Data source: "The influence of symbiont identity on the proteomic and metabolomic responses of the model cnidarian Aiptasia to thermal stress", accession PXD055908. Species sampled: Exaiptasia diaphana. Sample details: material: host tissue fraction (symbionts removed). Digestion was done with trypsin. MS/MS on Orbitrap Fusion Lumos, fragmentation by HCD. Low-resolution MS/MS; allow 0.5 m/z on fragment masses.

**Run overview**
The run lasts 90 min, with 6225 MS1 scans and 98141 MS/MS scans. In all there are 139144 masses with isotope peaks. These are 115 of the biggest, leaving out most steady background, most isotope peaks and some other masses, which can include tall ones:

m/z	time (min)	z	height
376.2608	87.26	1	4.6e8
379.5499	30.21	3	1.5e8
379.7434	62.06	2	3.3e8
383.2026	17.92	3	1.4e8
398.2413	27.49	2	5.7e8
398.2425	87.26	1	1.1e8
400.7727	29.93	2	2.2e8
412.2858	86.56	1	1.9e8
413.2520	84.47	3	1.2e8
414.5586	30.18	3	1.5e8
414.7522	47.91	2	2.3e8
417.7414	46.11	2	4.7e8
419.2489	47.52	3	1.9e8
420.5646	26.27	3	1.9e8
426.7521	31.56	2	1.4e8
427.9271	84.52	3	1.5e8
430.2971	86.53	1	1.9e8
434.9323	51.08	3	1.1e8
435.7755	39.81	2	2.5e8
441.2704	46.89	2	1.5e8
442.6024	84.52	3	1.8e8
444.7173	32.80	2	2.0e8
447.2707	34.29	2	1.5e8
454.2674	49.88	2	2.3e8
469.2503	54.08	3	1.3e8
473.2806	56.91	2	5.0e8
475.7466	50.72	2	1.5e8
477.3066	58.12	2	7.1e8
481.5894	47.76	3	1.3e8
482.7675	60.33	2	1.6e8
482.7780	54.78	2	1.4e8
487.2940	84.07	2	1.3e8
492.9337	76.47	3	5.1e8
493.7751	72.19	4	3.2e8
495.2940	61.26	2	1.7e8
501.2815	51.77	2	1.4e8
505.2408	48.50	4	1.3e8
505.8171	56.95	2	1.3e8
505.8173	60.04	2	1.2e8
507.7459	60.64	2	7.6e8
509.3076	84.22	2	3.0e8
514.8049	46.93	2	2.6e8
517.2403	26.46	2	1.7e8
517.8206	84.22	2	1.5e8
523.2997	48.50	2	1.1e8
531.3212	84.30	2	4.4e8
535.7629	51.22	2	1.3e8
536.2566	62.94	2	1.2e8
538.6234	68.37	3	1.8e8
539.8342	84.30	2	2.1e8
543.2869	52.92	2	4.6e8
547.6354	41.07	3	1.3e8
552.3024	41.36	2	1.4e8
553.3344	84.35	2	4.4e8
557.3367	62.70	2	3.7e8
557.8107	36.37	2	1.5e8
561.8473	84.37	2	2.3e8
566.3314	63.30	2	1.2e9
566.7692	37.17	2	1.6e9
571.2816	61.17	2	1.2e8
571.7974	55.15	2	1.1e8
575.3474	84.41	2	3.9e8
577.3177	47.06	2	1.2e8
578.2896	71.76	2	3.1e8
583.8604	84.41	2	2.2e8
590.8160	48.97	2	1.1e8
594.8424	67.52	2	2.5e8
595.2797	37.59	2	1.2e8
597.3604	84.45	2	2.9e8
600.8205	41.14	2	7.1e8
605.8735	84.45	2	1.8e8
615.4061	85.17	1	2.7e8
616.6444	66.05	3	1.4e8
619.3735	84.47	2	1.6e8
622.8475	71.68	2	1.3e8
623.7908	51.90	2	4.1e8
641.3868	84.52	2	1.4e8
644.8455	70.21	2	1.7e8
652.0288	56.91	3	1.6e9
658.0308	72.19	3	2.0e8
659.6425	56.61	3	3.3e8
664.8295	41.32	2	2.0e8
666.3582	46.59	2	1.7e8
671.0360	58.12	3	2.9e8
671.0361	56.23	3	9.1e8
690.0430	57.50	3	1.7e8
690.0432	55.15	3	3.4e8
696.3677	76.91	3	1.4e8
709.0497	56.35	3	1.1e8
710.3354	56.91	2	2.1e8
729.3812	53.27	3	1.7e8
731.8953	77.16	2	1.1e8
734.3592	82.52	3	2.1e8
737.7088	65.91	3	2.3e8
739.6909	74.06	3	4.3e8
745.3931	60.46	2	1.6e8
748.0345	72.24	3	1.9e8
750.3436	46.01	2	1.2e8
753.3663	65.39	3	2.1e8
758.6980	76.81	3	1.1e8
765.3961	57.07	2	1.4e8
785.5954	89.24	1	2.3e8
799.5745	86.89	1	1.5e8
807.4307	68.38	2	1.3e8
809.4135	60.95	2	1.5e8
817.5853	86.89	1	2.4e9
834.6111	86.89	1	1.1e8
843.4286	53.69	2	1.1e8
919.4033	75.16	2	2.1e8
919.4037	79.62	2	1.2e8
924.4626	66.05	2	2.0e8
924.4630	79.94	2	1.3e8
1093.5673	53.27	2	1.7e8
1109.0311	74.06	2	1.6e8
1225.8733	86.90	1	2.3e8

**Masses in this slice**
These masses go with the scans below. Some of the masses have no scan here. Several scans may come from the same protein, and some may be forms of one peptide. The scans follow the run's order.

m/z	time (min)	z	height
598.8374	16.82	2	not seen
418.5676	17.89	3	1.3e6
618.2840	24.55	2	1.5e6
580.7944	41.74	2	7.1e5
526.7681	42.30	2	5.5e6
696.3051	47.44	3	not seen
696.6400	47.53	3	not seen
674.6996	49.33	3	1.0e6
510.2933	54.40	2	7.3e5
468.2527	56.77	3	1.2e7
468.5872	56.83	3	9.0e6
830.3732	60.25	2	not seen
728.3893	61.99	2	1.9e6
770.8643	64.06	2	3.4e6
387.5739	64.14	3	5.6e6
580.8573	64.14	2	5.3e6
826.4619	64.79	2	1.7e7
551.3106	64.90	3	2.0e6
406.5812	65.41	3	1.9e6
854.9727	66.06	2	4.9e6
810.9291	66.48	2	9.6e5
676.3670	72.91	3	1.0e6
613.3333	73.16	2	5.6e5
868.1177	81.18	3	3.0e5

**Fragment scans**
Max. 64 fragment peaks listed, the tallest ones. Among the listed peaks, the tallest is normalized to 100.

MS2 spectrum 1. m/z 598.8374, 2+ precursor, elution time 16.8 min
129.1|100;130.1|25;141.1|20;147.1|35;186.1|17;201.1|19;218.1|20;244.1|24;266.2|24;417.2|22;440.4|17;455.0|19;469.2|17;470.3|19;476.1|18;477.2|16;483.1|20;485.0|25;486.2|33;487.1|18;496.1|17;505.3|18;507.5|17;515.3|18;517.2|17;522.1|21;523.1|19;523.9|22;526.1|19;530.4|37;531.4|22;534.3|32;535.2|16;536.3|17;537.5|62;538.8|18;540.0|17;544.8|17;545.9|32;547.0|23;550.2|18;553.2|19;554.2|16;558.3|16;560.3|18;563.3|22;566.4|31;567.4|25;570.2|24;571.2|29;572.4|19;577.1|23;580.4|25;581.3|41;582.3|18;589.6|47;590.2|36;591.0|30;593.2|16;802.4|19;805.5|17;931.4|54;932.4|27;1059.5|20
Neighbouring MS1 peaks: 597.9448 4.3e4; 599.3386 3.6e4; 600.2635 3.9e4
Shortlist:
1. HKETGEILAAK	high
From: non-specific serine/threonine protein kinase (A0A913YCT5)
Assigned peaks: y_1-18 (129.1); y_1 (147.1); y_2-17 (201.1); y_2 (218.1); b_2 (266.2); b_4 (496.1); y_5 (515.3); y_10(2+) (530.4); b_5-17 (536.3); b_5 (553.2); precursor-18(2+) (589.6); y_8 (802.4); y_9 (931.4); y_9 M+1 (932.4); y_10 (1059.5)

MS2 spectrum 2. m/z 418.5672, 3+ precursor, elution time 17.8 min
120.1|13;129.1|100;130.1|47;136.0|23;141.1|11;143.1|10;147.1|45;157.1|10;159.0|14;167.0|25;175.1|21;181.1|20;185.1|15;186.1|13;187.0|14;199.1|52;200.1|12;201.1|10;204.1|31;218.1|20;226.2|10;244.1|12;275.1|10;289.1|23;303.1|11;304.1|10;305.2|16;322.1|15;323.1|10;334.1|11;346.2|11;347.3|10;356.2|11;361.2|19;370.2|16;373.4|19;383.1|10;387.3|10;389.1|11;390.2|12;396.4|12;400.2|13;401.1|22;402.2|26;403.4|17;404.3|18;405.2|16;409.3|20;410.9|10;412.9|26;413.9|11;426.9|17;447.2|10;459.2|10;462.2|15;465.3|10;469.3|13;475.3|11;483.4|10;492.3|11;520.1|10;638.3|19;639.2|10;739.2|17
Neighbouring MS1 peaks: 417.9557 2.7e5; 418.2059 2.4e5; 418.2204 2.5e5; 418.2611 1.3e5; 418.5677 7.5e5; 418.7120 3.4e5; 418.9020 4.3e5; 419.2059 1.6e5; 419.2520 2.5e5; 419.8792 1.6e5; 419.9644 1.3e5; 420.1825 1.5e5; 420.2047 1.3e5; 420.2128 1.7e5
Shortlist:
1. [Carbamidomethyl]-HKETGEILAAK	low
2. H[Carbamidomethyl]KETGEILAAK	very low
Same sequence; the site is what is uncertain.
From: non-specific serine/threonine protein kinase (A0A913YCT5), if the peptide is right
Assigned peaks, taking the likeliest candidate: y_1-18 (129.1); y_1 (147.1); a_1 (167.0); b_5(3+) (204.1); y_2 (218.1); y_3 (289.1); y_4 (402.2); b_7(2+) (426.9); b_8(2+) (483.4); b_6 (739.2)

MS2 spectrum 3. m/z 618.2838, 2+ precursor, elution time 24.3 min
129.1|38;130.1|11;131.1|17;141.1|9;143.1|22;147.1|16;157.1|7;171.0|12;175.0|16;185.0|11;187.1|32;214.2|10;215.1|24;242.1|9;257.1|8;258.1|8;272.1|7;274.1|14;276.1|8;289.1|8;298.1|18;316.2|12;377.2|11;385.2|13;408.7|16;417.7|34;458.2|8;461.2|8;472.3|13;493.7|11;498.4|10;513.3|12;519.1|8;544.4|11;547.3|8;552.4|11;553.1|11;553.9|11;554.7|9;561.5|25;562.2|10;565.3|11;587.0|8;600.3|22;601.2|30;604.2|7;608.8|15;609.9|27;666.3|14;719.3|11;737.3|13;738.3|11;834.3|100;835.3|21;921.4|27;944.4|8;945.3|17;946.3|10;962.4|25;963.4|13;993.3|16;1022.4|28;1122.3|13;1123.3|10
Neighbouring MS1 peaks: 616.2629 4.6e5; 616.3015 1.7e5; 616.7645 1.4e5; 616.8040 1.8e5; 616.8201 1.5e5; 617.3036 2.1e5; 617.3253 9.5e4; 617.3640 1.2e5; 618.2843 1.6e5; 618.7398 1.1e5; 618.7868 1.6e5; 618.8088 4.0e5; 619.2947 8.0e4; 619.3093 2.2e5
Shortlist:
1. IC[Carbamidomethyl]QDDNLTEK	high
From: non-specific serine/threonine protein kinase (A0A913YCT5)
Assigned peaks: y_1-18 (129.1); y_1 (147.1); b_2 (274.1); y_2 (276.1); y_3 (377.2); b_3-17 (385.2); y_7(2+) (417.7); y_5 (604.2); y_6 (719.3); y_7 (834.3); y_7 M+1 (835.3); y_8-17 (945.3); y_8-17 M+1 (946.3); y_8 (962.4); y_8 M+1 (963.4); y_9 (1122.3); y_9 M+1 (1123.3)

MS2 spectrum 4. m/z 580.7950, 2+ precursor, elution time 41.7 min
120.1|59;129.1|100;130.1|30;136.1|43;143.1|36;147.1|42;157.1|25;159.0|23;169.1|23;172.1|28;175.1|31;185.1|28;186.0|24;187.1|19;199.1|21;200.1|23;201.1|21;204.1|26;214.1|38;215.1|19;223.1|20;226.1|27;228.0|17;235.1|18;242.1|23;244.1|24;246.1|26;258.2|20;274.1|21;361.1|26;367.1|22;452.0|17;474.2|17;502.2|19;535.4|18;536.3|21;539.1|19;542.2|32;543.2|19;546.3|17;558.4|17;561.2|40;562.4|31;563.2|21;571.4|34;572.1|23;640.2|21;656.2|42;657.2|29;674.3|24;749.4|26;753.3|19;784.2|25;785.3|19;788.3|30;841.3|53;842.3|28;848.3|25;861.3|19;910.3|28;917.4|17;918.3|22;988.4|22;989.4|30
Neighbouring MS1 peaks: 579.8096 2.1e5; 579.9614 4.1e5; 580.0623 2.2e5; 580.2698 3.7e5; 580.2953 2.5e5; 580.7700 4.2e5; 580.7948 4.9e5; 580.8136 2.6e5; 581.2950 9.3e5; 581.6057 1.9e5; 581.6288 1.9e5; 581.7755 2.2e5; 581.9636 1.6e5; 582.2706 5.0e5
Shortlist:
1. ENENLSLDVK	high
From: non-specific serine/threonine protein kinase (A0A913YCT5)
Assigned peaks: y_1-18 (129.1); y_1 (147.1); y_2-18 (228.0); b_2 (244.1); y_2 (246.1); y_3 (361.1); y_4 (474.2); y_5 (561.2); precursor-18(2+) (571.4); y_6 (674.3); y_7 (788.3); y_8 (917.4)

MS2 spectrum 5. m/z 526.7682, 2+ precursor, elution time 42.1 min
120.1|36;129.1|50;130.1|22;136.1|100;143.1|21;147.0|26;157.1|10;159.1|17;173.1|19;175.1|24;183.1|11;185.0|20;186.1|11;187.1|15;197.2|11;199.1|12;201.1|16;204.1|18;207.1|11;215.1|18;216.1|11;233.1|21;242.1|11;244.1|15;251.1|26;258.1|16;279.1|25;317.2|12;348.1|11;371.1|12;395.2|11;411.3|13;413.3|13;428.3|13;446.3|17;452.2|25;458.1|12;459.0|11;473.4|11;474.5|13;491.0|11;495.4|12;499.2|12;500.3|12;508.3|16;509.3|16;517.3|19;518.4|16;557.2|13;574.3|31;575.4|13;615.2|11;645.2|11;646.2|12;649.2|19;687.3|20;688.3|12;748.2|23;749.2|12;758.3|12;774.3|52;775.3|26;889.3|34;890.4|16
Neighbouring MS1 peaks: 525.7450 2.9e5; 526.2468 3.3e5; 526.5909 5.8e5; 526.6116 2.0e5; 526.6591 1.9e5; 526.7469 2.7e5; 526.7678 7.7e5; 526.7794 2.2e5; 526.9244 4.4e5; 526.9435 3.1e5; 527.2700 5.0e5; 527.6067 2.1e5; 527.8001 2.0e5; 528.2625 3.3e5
Shortlist:
1. YDSLQELGK	high
From: non-specific serine/threonine protein kinase (A0A913YCT5)
Assigned peaks: y_1-18 (129.1); y_1 (147.0); y_2-17 (187.1); y_2 (204.1); a_2 (251.1); b_2 (279.1); y_3 (317.2); b_3-18 (348.1); y_4 (446.3); y_5 (574.3); y_5 M+1 (575.4); y_6 (687.3); y_7 (774.3); y_7 M+1 (775.3); y_8 (889.3); y_8 M+1 (890.4)

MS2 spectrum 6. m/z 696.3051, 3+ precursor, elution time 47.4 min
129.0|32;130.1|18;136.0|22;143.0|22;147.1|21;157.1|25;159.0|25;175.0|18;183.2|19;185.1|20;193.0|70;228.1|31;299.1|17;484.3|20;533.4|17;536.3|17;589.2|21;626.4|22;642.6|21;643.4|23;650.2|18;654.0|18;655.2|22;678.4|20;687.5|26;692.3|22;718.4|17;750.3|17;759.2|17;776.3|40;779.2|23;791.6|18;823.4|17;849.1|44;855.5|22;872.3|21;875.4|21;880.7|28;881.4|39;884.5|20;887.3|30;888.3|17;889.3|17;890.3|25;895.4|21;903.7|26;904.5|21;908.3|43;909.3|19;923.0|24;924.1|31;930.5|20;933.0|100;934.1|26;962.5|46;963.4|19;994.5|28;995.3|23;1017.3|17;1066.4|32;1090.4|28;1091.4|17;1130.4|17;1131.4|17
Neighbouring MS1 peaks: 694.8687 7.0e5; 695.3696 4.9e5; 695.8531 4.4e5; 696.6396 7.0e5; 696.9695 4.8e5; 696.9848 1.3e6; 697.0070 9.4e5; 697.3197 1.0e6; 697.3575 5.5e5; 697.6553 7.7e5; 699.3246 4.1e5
Shortlist:
1. AVHC[Carbamidomethyl]WPDEAIEENAGTC[Carbamidomethyl]K	high
From: Uncharacterized protein (A0A913WXW1)
Assigned peaks: y_1-18 (129.0); a_2 (143.0); y_1 (147.1); immonium W (159.0); y_5 (536.3); y_6 (650.2); b_11(2+) (655.2); b_13(2+) (776.3); y_7 (779.2); y_15(2+) or y_8-18 (890.3); y_8 (908.3); y_8 M+1 (909.3); b_9 (1066.4)

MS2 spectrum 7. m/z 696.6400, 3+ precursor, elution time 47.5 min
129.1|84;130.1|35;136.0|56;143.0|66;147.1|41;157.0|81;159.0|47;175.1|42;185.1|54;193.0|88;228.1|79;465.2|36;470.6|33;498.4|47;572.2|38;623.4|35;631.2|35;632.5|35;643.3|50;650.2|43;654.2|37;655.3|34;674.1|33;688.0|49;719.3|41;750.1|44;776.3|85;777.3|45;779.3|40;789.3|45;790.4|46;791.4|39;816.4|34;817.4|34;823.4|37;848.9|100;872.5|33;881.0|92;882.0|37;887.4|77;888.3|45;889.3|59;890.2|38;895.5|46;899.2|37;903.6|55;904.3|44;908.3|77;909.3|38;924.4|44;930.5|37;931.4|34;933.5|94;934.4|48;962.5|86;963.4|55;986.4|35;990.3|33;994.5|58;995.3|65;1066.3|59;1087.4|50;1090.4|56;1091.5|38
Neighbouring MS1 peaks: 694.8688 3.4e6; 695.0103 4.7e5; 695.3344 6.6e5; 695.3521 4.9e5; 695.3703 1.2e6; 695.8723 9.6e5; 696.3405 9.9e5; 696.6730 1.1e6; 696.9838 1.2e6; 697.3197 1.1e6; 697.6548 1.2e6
Shortlist:
1. AVHC[Carbamidomethyl]WPDEAIEENAGTC[Carbamidomethyl]K with an M+1 precursor	high
From: Uncharacterized protein (A0A913WXW1)
Assigned peaks: a_2 (143.0); y_1 (147.1); immonium W (159.0); y_4 (465.2); y_6 (650.2); b_5 (654.2); b_12(2+) (719.3); b_13(2+) (776.3); y_7 (779.3); y_8 (908.3); y_8 M+1 (909.3); b_8 (995.3); b_9 (1066.3)

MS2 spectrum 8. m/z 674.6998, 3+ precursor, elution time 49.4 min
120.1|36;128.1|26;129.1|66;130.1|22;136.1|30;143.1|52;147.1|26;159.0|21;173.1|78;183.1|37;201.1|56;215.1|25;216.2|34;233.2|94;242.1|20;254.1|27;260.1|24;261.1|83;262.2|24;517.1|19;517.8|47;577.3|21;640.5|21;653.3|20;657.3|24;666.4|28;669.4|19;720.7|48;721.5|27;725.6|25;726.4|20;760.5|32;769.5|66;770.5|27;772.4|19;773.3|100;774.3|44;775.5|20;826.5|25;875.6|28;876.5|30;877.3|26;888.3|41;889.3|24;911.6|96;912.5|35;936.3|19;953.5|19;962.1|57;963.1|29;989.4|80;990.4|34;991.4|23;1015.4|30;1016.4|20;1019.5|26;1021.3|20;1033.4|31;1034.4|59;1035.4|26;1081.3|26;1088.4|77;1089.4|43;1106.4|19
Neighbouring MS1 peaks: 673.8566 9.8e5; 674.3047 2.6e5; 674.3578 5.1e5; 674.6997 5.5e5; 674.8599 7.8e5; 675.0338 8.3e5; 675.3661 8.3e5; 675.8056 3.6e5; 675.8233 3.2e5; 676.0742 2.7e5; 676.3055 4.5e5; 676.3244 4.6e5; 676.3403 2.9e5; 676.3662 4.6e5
Shortlist:
1. VTAVNPHGQVSC[Carbamidomethyl]SAQLIIK	high
From: non-specific serine/threonine protein kinase (A0A913YCT5)
Assigned peaks: y_1-18 (129.1); y_1 (147.1); a_2 (173.1); b_2 (201.1); y_2-18 (242.1); b_3-18 (254.1); y_2 (260.1); b_13(2+) (669.4); y_13(2+) (720.7); y_14(2+) (769.5); y_7 (772.4); y_15(2+) (826.5); y_17(2+) (911.6); y_18(2+) (962.1); y_9 (1019.5)

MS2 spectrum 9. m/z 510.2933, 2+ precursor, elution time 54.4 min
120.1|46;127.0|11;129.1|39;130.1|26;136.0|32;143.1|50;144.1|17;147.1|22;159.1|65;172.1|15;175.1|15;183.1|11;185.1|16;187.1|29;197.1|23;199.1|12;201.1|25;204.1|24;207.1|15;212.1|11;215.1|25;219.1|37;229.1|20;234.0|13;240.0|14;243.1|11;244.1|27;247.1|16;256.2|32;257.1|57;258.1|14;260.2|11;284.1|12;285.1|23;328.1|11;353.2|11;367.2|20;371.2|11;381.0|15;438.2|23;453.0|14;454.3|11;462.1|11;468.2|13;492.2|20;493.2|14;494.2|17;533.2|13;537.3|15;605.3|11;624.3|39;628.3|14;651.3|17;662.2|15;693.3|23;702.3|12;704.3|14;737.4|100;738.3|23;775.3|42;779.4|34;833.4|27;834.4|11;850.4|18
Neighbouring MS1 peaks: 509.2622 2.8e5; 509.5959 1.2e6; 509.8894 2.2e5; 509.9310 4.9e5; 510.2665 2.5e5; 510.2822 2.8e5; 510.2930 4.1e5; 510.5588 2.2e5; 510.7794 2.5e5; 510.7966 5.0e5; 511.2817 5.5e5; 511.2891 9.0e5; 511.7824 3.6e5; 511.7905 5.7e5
Shortlist:
1. SVEVLFTPK	medium
From: non-specific serine/threonine protein kinase (A0A913YCT5), if the peptide is right
Assigned peaks: immonium F (120.1); y_1-18 (129.1); y_1 (147.1); a_2 (159.1); b_2 (187.1); y_2 (244.1); y_3-17 (328.1); y_4 (492.2); y_5 (605.3); y_6 (704.3); y_7 (833.4); y_7 M+1 (834.4)

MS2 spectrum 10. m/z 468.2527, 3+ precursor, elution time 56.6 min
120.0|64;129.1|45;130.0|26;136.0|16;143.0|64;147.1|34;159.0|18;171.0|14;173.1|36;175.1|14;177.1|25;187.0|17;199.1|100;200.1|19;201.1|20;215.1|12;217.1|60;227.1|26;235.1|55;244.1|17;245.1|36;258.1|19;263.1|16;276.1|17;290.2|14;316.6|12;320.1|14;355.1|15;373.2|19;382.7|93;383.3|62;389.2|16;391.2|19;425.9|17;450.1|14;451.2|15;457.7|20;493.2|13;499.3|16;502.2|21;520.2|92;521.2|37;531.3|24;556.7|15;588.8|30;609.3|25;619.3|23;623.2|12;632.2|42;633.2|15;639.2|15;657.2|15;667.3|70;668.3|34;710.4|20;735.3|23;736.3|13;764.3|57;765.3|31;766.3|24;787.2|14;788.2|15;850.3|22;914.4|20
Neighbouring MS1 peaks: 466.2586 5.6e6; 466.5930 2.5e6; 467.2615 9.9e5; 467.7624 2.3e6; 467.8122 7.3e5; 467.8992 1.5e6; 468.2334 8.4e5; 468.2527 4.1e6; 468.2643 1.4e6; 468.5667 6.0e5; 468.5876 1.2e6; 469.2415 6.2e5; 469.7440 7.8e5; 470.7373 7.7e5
Shortlist:
1. LIDFGM[Oxidation]AHIIEK	high
From: non-specific serine/threonine protein kinase (A0A913YCT5)
Assigned peaks: immonium F (120.0); y_1-18 (129.1); y_1 (147.1); a_2 (199.1); b_2 (227.1); y_2-18 (258.1); y_2 (276.1); b_7(2+) (382.7); y_3 (389.2); b_8(2+) (451.2); y_8(2+) (457.7); y_4 (502.2); y_9(2+) (531.3); y_10(2+) (588.8); y_5 (639.2); y_6 (710.4); b_7 (764.3); b_7 M+1 (765.3); y_8 (914.4)

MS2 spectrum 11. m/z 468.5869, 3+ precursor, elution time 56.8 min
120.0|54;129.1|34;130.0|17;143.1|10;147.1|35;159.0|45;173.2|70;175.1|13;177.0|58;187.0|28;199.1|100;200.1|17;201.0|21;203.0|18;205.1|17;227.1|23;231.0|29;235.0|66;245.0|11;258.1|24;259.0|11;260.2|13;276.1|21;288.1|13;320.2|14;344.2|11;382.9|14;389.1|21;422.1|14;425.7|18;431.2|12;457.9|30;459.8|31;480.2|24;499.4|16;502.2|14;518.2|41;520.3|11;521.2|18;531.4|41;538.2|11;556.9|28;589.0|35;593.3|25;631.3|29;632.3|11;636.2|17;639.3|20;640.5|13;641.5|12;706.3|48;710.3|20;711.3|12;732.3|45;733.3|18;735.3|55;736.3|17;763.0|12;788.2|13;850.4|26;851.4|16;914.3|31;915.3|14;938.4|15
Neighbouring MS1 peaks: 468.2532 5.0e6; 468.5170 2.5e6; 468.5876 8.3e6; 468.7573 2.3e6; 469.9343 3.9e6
Shortlist:
1. LIDFGM[Oxidation]AHIIEK with an M+1 precursor	high
From: non-specific serine/threonine protein kinase (A0A913YCT5)
Assigned peaks: immonium F (120.0); y_1-18 (129.1); y_1 (147.1); a_2 (199.1); b_2 (227.1); y_2-18 (258.1); y_2 (276.1); b_7(2+) (382.9); y_3 (389.1); y_8(2+) (457.9); y_4 (502.2); y_9(2+) (531.4); y_10(2+) (589.0); y_5 (639.3); y_6 (710.3); y_6 M+1 (711.3); y_8 (914.3); y_8 M+1 (915.3)

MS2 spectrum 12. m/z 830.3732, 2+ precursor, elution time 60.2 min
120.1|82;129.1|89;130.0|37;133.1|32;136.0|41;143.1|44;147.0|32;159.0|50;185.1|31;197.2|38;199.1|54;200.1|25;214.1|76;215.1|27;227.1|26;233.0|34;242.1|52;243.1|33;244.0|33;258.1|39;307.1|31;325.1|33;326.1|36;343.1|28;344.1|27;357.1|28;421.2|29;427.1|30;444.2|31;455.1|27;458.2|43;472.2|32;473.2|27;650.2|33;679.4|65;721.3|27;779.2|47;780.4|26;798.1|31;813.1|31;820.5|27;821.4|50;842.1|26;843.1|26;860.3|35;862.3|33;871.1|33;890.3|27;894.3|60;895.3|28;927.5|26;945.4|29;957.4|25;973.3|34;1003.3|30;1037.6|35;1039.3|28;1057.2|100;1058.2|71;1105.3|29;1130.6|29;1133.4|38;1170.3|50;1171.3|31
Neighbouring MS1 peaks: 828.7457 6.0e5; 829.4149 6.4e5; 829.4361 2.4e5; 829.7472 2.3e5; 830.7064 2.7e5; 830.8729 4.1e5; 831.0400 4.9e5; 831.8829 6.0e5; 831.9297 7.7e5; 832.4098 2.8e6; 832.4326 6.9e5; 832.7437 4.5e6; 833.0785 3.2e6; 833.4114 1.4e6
Shortlist:
1. QLTFLYDENDNC[Carbamidomethyl]K	high
From: non-specific serine/threonine protein kinase (A0A913YCT5)
Assigned peaks: immonium F (120.1); y_1-18 (129.1); immonium Y (136.0); y_1 (147.0); a_2 (214.1); b_2 (242.1); y_2 (307.1); b_3-18 (325.1); b_3-17 (326.1); b_3 (343.1); y_3 (421.2); b_4-18 (472.2); y_5 (650.2); y_6 (779.2); y_6 M+1 (780.4); precursor-18(2+) (821.4); y_7 (894.3); y_7 M+1 (895.3); y_8-18 (1039.3); y_8 (1057.2); y_8 M+1 (1058.2); y_9 (1170.3); y_9 M+1 (1171.3)

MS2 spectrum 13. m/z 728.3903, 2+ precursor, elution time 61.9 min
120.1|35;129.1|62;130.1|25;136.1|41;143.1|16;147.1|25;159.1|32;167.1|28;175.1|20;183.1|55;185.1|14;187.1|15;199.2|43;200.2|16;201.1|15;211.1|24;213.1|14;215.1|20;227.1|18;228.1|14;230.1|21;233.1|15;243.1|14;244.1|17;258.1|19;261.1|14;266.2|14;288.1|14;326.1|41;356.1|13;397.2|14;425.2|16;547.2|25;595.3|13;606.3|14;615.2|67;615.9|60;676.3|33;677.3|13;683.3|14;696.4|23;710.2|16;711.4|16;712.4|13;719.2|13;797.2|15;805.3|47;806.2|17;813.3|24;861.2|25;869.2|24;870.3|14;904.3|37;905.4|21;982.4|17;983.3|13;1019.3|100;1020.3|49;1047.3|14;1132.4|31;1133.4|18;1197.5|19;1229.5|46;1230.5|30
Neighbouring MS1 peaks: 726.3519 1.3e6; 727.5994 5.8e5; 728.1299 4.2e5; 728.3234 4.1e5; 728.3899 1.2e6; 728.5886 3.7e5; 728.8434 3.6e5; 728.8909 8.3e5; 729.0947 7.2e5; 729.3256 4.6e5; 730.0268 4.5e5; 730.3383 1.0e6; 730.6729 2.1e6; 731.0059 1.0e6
Shortlist:
1. LIPLDVEEGESVR	high
From: non-specific serine/threonine protein kinase (A0A913YCT5)
Assigned peaks: y_1 (175.1); a_2 (199.2); b_2 (227.1); y_5 (547.2); y_11(2+) (615.2); y_6 (676.3); y_6 M+1 (677.3); precursor-18(2+) (719.2); y_7 (805.3); y_7 M+1 (806.2); y_8 (904.3); y_8 M+1 (905.4); y_9 (1019.3); y_9 M+1 (1020.3); y_10 (1132.4); y_10 M+1 (1133.4); y_11 (1229.5); y_11 M+1 (1230.5)

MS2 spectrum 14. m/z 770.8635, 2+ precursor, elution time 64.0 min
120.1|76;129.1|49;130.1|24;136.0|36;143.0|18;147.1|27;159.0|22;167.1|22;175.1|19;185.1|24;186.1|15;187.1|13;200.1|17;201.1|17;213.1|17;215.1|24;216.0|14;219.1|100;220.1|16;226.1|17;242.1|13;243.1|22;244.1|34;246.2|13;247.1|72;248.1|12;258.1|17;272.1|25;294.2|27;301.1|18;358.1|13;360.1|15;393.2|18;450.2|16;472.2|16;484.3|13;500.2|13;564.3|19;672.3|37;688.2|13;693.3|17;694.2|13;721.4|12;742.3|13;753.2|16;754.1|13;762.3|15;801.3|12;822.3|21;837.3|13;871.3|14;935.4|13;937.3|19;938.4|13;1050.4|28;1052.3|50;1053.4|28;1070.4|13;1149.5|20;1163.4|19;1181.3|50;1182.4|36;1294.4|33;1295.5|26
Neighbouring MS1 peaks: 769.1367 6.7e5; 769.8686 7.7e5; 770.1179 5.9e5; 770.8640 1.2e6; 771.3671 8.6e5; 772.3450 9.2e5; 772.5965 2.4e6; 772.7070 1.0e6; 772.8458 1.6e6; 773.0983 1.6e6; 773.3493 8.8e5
Shortlist:
1. FVIEDDEENGVFK	high
From: non-specific serine/threonine protein kinase (A0A913YCT5)
Assigned peaks: y_1-18 (129.1); y_1 (147.1); a_2 (219.1); b_2 (247.1); y_2 (294.2); b_3 (360.1); y_3 (393.2); y_4 (450.2); y_5 (564.3); y_6 (693.3); y_7 (822.3); y_8 (937.3); y_8 M+1 (938.4); y_9 (1052.3); y_9 M+1 (1053.4); y_10-18 (1163.4); y_10 (1181.3); y_10 M+1 (1182.4); y_11 (1294.4); y_11 M+1 (1295.5)

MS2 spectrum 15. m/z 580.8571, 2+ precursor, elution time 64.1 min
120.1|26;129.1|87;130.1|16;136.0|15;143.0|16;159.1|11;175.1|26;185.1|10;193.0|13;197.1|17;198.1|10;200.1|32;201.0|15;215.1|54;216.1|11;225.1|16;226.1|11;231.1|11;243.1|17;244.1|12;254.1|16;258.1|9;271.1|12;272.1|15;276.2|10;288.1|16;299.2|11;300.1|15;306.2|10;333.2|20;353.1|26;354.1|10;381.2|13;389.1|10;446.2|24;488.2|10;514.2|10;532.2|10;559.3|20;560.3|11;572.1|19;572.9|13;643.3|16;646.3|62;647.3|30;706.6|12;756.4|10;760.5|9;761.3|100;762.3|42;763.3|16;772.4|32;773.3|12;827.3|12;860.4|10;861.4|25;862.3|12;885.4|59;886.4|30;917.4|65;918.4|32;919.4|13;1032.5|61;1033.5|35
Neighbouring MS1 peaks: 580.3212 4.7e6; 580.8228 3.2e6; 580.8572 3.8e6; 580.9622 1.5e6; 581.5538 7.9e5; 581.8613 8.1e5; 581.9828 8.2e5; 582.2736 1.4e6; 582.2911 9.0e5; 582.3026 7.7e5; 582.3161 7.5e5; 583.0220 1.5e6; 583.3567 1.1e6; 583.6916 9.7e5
Shortlist:
1. KFIEELLLR	high
From: non-specific serine/threonine protein kinase (A0A913YCT5)
Assigned peaks: immonium F (120.1); y_1 (175.1); b_2-18 (258.1); y_2-17 (271.1); b_2 (276.2); y_2 (288.1); b_3 (389.1); y_4 (514.2); y_5 (643.3); y_6 (772.4); y_6 M+1 (773.3); y_7 (885.4); y_7 M+1 (886.4); y_8 (1032.5); y_8 M+1 (1033.5)

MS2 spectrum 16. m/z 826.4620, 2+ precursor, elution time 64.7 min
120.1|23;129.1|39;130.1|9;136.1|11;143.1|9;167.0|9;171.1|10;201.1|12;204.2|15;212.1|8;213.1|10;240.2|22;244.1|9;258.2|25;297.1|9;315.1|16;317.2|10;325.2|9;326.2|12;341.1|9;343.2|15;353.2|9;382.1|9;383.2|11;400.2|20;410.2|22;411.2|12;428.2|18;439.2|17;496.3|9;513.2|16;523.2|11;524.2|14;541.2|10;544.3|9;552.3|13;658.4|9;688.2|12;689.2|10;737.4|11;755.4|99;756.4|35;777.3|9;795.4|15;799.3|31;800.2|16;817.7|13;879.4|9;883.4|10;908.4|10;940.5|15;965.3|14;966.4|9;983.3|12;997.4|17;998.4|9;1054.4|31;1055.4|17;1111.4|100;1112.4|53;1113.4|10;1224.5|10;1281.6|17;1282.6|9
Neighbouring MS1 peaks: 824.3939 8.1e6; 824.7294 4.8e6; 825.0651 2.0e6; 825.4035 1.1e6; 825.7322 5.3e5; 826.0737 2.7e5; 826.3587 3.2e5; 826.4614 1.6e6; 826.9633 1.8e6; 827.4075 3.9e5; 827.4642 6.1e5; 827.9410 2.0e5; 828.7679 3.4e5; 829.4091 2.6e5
Shortlist:
1. LGSLGIGGGGGAPGGGGLLGK	high
From: non-specific serine/threonine protein kinase (A0A913YCT5)
Assigned peaks: y_1-18 (129.1); a_2 (143.1); b_2 (171.1); y_2 (204.2); b_3-18 (240.2); b_3 (258.2); y_3 (317.2); a_4 (343.2); b_4-18 (353.2); a_5 (400.2); b_5-18 (410.2); b_5 (428.2); a_6 (513.2); b_6-18 (523.2); b_6 (541.2); y_6 (544.3); y_8 (658.4); y_9-18 (737.4); y_9 (755.4); y_9 M+1 (756.4); precursor-18(2+) (817.7); b_12-18 (879.4); y_11 (883.4); y_12 (940.5); y_13 (997.4); y_13 M+1 (998.4); y_14 (1054.4); y_14 M+1 (1055.4); y_15 (1111.4); y_15 M+1 (1112.4); y_16 (1224.5); y_17 (1281.6); y_17 M+1 (1282.6)

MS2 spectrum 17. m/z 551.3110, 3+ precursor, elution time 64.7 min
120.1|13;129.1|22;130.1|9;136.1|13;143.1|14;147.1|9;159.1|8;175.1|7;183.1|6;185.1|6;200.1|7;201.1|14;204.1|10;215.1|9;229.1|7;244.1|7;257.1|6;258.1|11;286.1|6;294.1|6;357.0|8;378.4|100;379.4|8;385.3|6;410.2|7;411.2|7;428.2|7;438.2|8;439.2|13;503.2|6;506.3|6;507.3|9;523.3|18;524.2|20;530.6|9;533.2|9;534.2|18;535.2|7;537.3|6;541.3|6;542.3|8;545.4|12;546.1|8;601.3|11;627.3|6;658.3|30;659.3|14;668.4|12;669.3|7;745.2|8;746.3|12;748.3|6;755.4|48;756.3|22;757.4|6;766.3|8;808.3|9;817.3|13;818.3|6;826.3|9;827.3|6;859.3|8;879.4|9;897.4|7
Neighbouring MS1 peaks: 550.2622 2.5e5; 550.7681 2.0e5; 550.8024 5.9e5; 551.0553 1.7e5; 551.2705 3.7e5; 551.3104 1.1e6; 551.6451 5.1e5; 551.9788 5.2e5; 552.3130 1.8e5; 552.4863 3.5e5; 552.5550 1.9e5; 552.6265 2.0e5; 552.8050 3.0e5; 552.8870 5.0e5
Same neutral mass as scan 16, at another charge and at about the same time. Shared peaks include that scan's b_3, b_5, b_6, y_2, y_8 and y_9.
Shortlist:
1. LGSLGIGGGGGAPGGGGLLGK	high
From: non-specific serine/threonine protein kinase (A0A913YCT5)
Assigned peaks: a_2 (143.1); y_1 (147.1); y_3(2+) (159.1); y_2 (204.1); y_5(2+) (244.1); b_3 (258.1); y_9(2+) (378.4); b_10(2+) (385.3); b_5-18 (410.2); b_5 (428.2); b_6-18 (523.3); b_6 (541.3); precursor-18(3+) (545.4); y_7 (601.3); a_8 (627.3); y_8 (658.3); y_8 M+1 (659.3); b_18(2+) (668.4); y_9 (755.4); y_9 M+1 (756.3); b_11-18 (808.3); b_11 or y_10 (826.3); b_12-18 (879.4); b_12 (897.4)

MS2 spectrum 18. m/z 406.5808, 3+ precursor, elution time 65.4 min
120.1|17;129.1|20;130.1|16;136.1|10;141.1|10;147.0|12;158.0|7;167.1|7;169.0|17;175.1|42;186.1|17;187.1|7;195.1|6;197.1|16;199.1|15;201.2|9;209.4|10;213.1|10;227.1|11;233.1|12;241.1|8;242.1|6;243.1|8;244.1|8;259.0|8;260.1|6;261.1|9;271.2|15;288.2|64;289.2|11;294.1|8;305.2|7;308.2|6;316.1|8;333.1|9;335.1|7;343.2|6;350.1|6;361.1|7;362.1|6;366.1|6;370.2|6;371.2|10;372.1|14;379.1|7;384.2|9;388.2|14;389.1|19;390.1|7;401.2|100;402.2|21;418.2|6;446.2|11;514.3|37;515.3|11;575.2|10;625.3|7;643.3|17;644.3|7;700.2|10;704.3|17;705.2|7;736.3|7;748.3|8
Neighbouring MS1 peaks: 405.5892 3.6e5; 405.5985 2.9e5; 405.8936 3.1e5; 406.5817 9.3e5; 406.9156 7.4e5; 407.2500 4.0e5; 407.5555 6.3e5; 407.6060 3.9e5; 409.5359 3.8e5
Against scan 15, this peptide measures about 57.02 Da heavier. Recurring here: scan 15's y_1, y_2, y_4 and y_5. Moved by the same mass: scan 15's b_2 to 333.1, b_3 to 446.2.
Shortlist:
1. [Carbamidomethyl]-KFIEELLLR	medium
2. KFIE[Carbamidomethyl]ELLLR	very low
Same sequence; the site is what is uncertain.
From: non-specific serine/threonine protein kinase (A0A913YCT5)
Assigned peaks, taking the likeliest candidate: immonium F (120.1); b_2(2+) (167.1); y_1 (175.1); b_1 (186.1); y_3(2+) (201.2); y_2-17 (271.2); y_2 (288.2); a_2 (305.2); b_2-17 (316.1); b_2 (333.1); y_3-17 (384.2); y_3 (401.2); y_3 M+1 (402.2); a_3 (418.2); b_3 (446.2); y_4 (514.3); y_4 M+1 (515.3); b_4 (575.2); y_5 (643.3); y_5 M+1 (644.3); b_5 (704.3); b_5 M+1 (705.2)

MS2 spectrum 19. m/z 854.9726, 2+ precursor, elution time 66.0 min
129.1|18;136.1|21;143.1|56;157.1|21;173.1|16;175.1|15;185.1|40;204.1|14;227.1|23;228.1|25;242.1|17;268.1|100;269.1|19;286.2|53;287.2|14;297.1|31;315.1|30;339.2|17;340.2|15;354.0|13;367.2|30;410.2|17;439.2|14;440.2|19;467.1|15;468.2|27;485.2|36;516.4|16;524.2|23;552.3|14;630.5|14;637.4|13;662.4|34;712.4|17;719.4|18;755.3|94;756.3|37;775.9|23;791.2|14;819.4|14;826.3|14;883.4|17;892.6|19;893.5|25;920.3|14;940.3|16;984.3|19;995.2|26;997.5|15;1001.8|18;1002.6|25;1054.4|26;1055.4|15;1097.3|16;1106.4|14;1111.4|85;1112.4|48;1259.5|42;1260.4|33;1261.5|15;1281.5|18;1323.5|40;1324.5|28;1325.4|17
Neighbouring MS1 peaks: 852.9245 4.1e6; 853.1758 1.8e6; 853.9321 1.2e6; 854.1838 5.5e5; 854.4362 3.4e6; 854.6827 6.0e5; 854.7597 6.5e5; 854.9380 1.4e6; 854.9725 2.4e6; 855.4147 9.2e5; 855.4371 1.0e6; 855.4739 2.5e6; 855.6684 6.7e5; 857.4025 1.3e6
Against scan 17, this peptide measures about 57.02 Da heavier. The peaks in common include that scan's y_2 and y_9. Shifted by that mass: that scan's b_3 to 315.1, b_5 to 485.2.
Shortlist:
1. [Carbamidomethyl]-LGSLGIGGGGGAPGGGGLLGK	low
From: non-specific serine/threonine protein kinase (A0A913YCT5), if the peptide is right
Assigned peaks: a_1 (143.1); y_2 (204.1); b_2 (228.1); b_3-18 (297.1); b_3 (315.1); b_4-18 (410.2); b_5-18 (467.1); b_5 (485.2); b_8 (712.4); y_9 (755.3); y_9 M+1 (756.3); y_10 or b_10 (826.3); y_11 or b_11 (883.4); y_12 (940.3); y_13 (997.5); y_14 (1054.4); y_14 M+1 (1055.4); y_15 (1111.4); y_15 M+1 (1112.4); y_17 (1281.5)

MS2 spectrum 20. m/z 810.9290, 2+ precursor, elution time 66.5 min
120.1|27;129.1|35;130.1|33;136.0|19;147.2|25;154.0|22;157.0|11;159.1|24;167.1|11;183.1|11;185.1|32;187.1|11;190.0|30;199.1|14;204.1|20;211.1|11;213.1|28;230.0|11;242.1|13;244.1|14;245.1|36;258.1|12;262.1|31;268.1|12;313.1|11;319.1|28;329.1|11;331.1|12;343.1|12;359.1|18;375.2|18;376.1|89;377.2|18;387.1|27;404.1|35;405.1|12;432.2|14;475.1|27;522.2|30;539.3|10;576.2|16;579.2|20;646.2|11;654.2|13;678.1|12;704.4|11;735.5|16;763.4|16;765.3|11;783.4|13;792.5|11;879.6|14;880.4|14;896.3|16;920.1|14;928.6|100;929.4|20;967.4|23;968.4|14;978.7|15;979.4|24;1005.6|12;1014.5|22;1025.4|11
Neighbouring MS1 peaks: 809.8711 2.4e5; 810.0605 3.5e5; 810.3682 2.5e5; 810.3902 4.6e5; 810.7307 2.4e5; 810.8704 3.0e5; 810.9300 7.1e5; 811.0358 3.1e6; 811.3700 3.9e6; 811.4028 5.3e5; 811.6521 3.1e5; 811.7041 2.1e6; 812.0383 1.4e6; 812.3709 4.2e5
Shortlist:
1. LVINDVALEDAGTYK	high
From: non-specific serine/threonine protein kinase (A0A913YCT5)
Assigned peaks: y_1-18 (129.1); immonium Y (136.0); y_1 (147.2); a_2 (185.1); b_2 (213.1); y_5-17 (522.2); y_5 (539.3); y_6 or b_6 (654.2); y_7-18 (765.3); y_7 (783.4); y_8 (896.3); y_9 or b_9 (967.4)

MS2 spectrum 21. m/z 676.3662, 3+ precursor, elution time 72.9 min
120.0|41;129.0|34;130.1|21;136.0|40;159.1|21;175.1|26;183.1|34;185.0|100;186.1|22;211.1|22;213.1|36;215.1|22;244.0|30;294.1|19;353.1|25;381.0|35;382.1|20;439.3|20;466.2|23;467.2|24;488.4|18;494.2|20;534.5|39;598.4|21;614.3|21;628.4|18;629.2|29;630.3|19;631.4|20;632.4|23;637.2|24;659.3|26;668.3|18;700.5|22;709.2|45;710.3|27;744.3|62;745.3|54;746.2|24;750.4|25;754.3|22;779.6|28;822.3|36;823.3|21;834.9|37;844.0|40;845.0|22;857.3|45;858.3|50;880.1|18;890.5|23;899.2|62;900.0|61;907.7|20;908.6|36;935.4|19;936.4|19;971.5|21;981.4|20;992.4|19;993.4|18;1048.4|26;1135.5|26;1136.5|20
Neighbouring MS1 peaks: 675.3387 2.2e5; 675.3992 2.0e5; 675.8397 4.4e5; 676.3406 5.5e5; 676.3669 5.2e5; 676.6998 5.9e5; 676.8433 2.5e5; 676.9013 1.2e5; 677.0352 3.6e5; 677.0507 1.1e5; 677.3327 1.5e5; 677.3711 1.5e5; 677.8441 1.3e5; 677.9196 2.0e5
Shortlist:
1. VLQEGDLHSLLITEGQFK	high
From: non-specific serine/threonine protein kinase (A0A913YCT5)
Assigned peaks: immonium F (120.0); y_1-18 (129.0); a_2 (185.0); b_2 (213.1); y_2 (294.1); y_6 (709.2); y_14(2+) (779.6); y_7 (822.3); y_7 M+1 (823.3); y_15(2+) (844.0); y_8 (935.4); y_9 (1048.4); y_10 (1135.5); y_10 M+1 (1136.5)

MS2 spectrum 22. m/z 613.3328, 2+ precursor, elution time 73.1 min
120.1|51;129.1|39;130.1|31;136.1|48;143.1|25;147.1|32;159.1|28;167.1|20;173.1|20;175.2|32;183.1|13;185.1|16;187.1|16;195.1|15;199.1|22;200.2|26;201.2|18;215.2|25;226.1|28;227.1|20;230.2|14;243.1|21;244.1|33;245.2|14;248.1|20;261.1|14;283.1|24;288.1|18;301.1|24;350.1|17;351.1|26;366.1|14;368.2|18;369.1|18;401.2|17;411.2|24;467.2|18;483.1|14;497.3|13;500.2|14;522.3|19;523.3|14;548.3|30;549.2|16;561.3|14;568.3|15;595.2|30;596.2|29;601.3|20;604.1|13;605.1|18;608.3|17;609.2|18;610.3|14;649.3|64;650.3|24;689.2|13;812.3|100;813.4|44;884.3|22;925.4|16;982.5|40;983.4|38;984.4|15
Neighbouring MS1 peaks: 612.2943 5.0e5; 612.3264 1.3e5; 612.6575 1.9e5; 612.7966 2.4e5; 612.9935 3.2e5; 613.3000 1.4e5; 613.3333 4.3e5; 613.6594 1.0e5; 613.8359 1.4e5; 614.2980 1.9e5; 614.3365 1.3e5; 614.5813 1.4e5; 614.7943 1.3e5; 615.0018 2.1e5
Shortlist:
1. ENGLYTFIIR	high
From: non-specific serine/threonine protein kinase (A0A913YCT5)
Assigned peaks: immonium F (120.1); immonium Y (136.1); y_1 (175.2); b_2-18 (226.1); b_2 (244.1); b_3-18 (283.1); y_2 (288.1); b_3 (301.1); y_3 (401.2); y_4 (548.3); y_5 (649.3); y_5 M+1 (650.3); y_6 (812.3); y_6 M+1 (813.4); y_7 (925.4); y_8 (982.5)

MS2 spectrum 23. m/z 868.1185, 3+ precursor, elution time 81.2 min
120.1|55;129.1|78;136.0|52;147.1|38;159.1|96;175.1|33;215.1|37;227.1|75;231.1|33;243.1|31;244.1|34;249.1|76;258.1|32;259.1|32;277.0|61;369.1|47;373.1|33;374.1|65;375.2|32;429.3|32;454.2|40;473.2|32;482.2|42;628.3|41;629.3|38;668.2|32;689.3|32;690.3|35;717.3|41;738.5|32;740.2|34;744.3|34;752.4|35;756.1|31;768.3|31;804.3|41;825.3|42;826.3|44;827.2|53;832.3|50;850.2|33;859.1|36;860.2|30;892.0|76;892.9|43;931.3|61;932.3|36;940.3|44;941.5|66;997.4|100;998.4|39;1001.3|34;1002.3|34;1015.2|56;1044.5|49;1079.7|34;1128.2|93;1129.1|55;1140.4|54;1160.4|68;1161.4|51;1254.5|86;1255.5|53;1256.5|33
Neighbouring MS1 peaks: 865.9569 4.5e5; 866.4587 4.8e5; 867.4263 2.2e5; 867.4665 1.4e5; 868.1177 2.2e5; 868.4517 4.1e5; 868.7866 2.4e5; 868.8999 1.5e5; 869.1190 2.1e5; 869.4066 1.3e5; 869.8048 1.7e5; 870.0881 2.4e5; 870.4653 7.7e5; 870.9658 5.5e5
Shortlist:
1. EFAPEFVGVDEKPIIVDVNEEVK	high
From: non-specific serine/threonine protein kinase (A0A913YCT5)
Assigned peaks: immonium F (120.1); y_1 (147.1); a_2 (249.1); b_2 (277.0); y_3 (375.2); y_11(2+) or y_17(3+) (628.3); y_6 (717.3); y_22(3+) (825.3); y_7 (832.3); y_16(2+) (892.0); y_8 (931.3); y_8 M+1 (932.3); y_17(2+) (941.5); y_18(2+) (1015.2); y_9 (1044.5); y_19(2+) (1079.7); y_20(2+) (1128.2); y_11 (1254.5); y_11 M+1 (1255.5)

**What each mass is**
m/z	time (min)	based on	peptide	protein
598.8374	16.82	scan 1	HKETGEILAAK	non-specific serine/threonine protein kinase (A0A913YCT5)
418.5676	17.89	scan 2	[Carbamidomethyl]-HKETGEILAAK (uncertain)	non-specific serine/threonine protein kinase (A0A913YCT5), if the peptide is right
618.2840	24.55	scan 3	IC[Carbamidomethyl]QDDNLTEK	non-specific serine/threonine protein kinase (A0A913YCT5)
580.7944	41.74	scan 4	ENENLSLDVK	non-specific serine/threonine protein kinase (A0A913YCT5)
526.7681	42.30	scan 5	YDSLQELGK	non-specific serine/threonine protein kinase (A0A913YCT5)
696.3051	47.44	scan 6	AVHC[Carbamidomethyl]WPDEAIEENAGTC[Carbamidomethyl]K	Uncharacterized protein (A0A913WXW1)
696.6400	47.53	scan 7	AVHC[Carbamidomethyl]WPDEAIEENAGTC[Carbamidomethyl]K with an M+1 precursor	Uncharacterized protein (A0A913WXW1)
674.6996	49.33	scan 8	VTAVNPHGQVSC[Carbamidomethyl]SAQLIIK	non-specific serine/threonine protein kinase (A0A913YCT5)
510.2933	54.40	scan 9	SVEVLFTPK (uncertain)	non-specific serine/threonine protein kinase (A0A913YCT5), if the peptide is right
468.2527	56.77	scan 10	LIDFGM[Oxidation]AHIIEK	non-specific serine/threonine protein kinase (A0A913YCT5)
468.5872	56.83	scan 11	LIDFGM[Oxidation]AHIIEK with an M+1 precursor	non-specific serine/threonine protein kinase (A0A913YCT5)
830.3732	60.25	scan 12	QLTFLYDENDNC[Carbamidomethyl]K	non-specific serine/threonine protein kinase (A0A913YCT5)
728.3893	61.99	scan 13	LIPLDVEEGESVR	non-specific serine/threonine protein kinase (A0A913YCT5)
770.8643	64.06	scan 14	FVIEDDEENGVFK	non-specific serine/threonine protein kinase (A0A913YCT5)
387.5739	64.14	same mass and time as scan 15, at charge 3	KFIEELLLR	non-specific serine/threonine protein kinase (A0A913YCT5)
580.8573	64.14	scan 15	KFIEELLLR	non-specific serine/threonine protein kinase (A0A913YCT5)
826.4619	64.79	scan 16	LGSLGIGGGGGAPGGGGLLGK	non-specific serine/threonine protein kinase (A0A913YCT5)
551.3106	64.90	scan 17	LGSLGIGGGGGAPGGGGLLGK	non-specific serine/threonine protein kinase (A0A913YCT5)
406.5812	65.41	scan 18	[Carbamidomethyl]-KFIEELLLR (site uncertain)	non-specific serine/threonine protein kinase (A0A913YCT5)
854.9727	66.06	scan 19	[Carbamidomethyl]-LGSLGIGGGGGAPGGGGLLGK (uncertain)	non-specific serine/threonine protein kinase (A0A913YCT5), if the peptide is right
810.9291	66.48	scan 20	LVINDVALEDAGTYK	non-specific serine/threonine protein kinase (A0A913YCT5)
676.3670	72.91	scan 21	VLQEGDLHSLLITEGQFK	non-specific serine/threonine protein kinase (A0A913YCT5)
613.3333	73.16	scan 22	ENGLYTFIIR	non-specific serine/threonine protein kinase (A0A913YCT5)
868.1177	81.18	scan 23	EFAPEFVGVDEKPIIVDVNEEVK	non-specific serine/threonine protein kinase (A0A913YCT5)

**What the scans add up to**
- Scans 1, 3, 4, 5, 8, 10, 11, 12, 13, 14, 15, 16, 17, 18, 20, 21, 22 and 23: 15 peptides of non-specific serine/threonine protein kinase (A0A913YCT5). These scans cover residues 9175-9187, 11146-11158, 11233-11255, 12581-12590, 13763-13777, 15120-15129, 15625-15642, 16524-16532, 16543-16553, 16609-16618, 16663-16674, 16754-16762, 16817-16837, 16928-16940 and 16956-16974 of its 17855 residues. Scans 2, 9 and 19 may belong here too.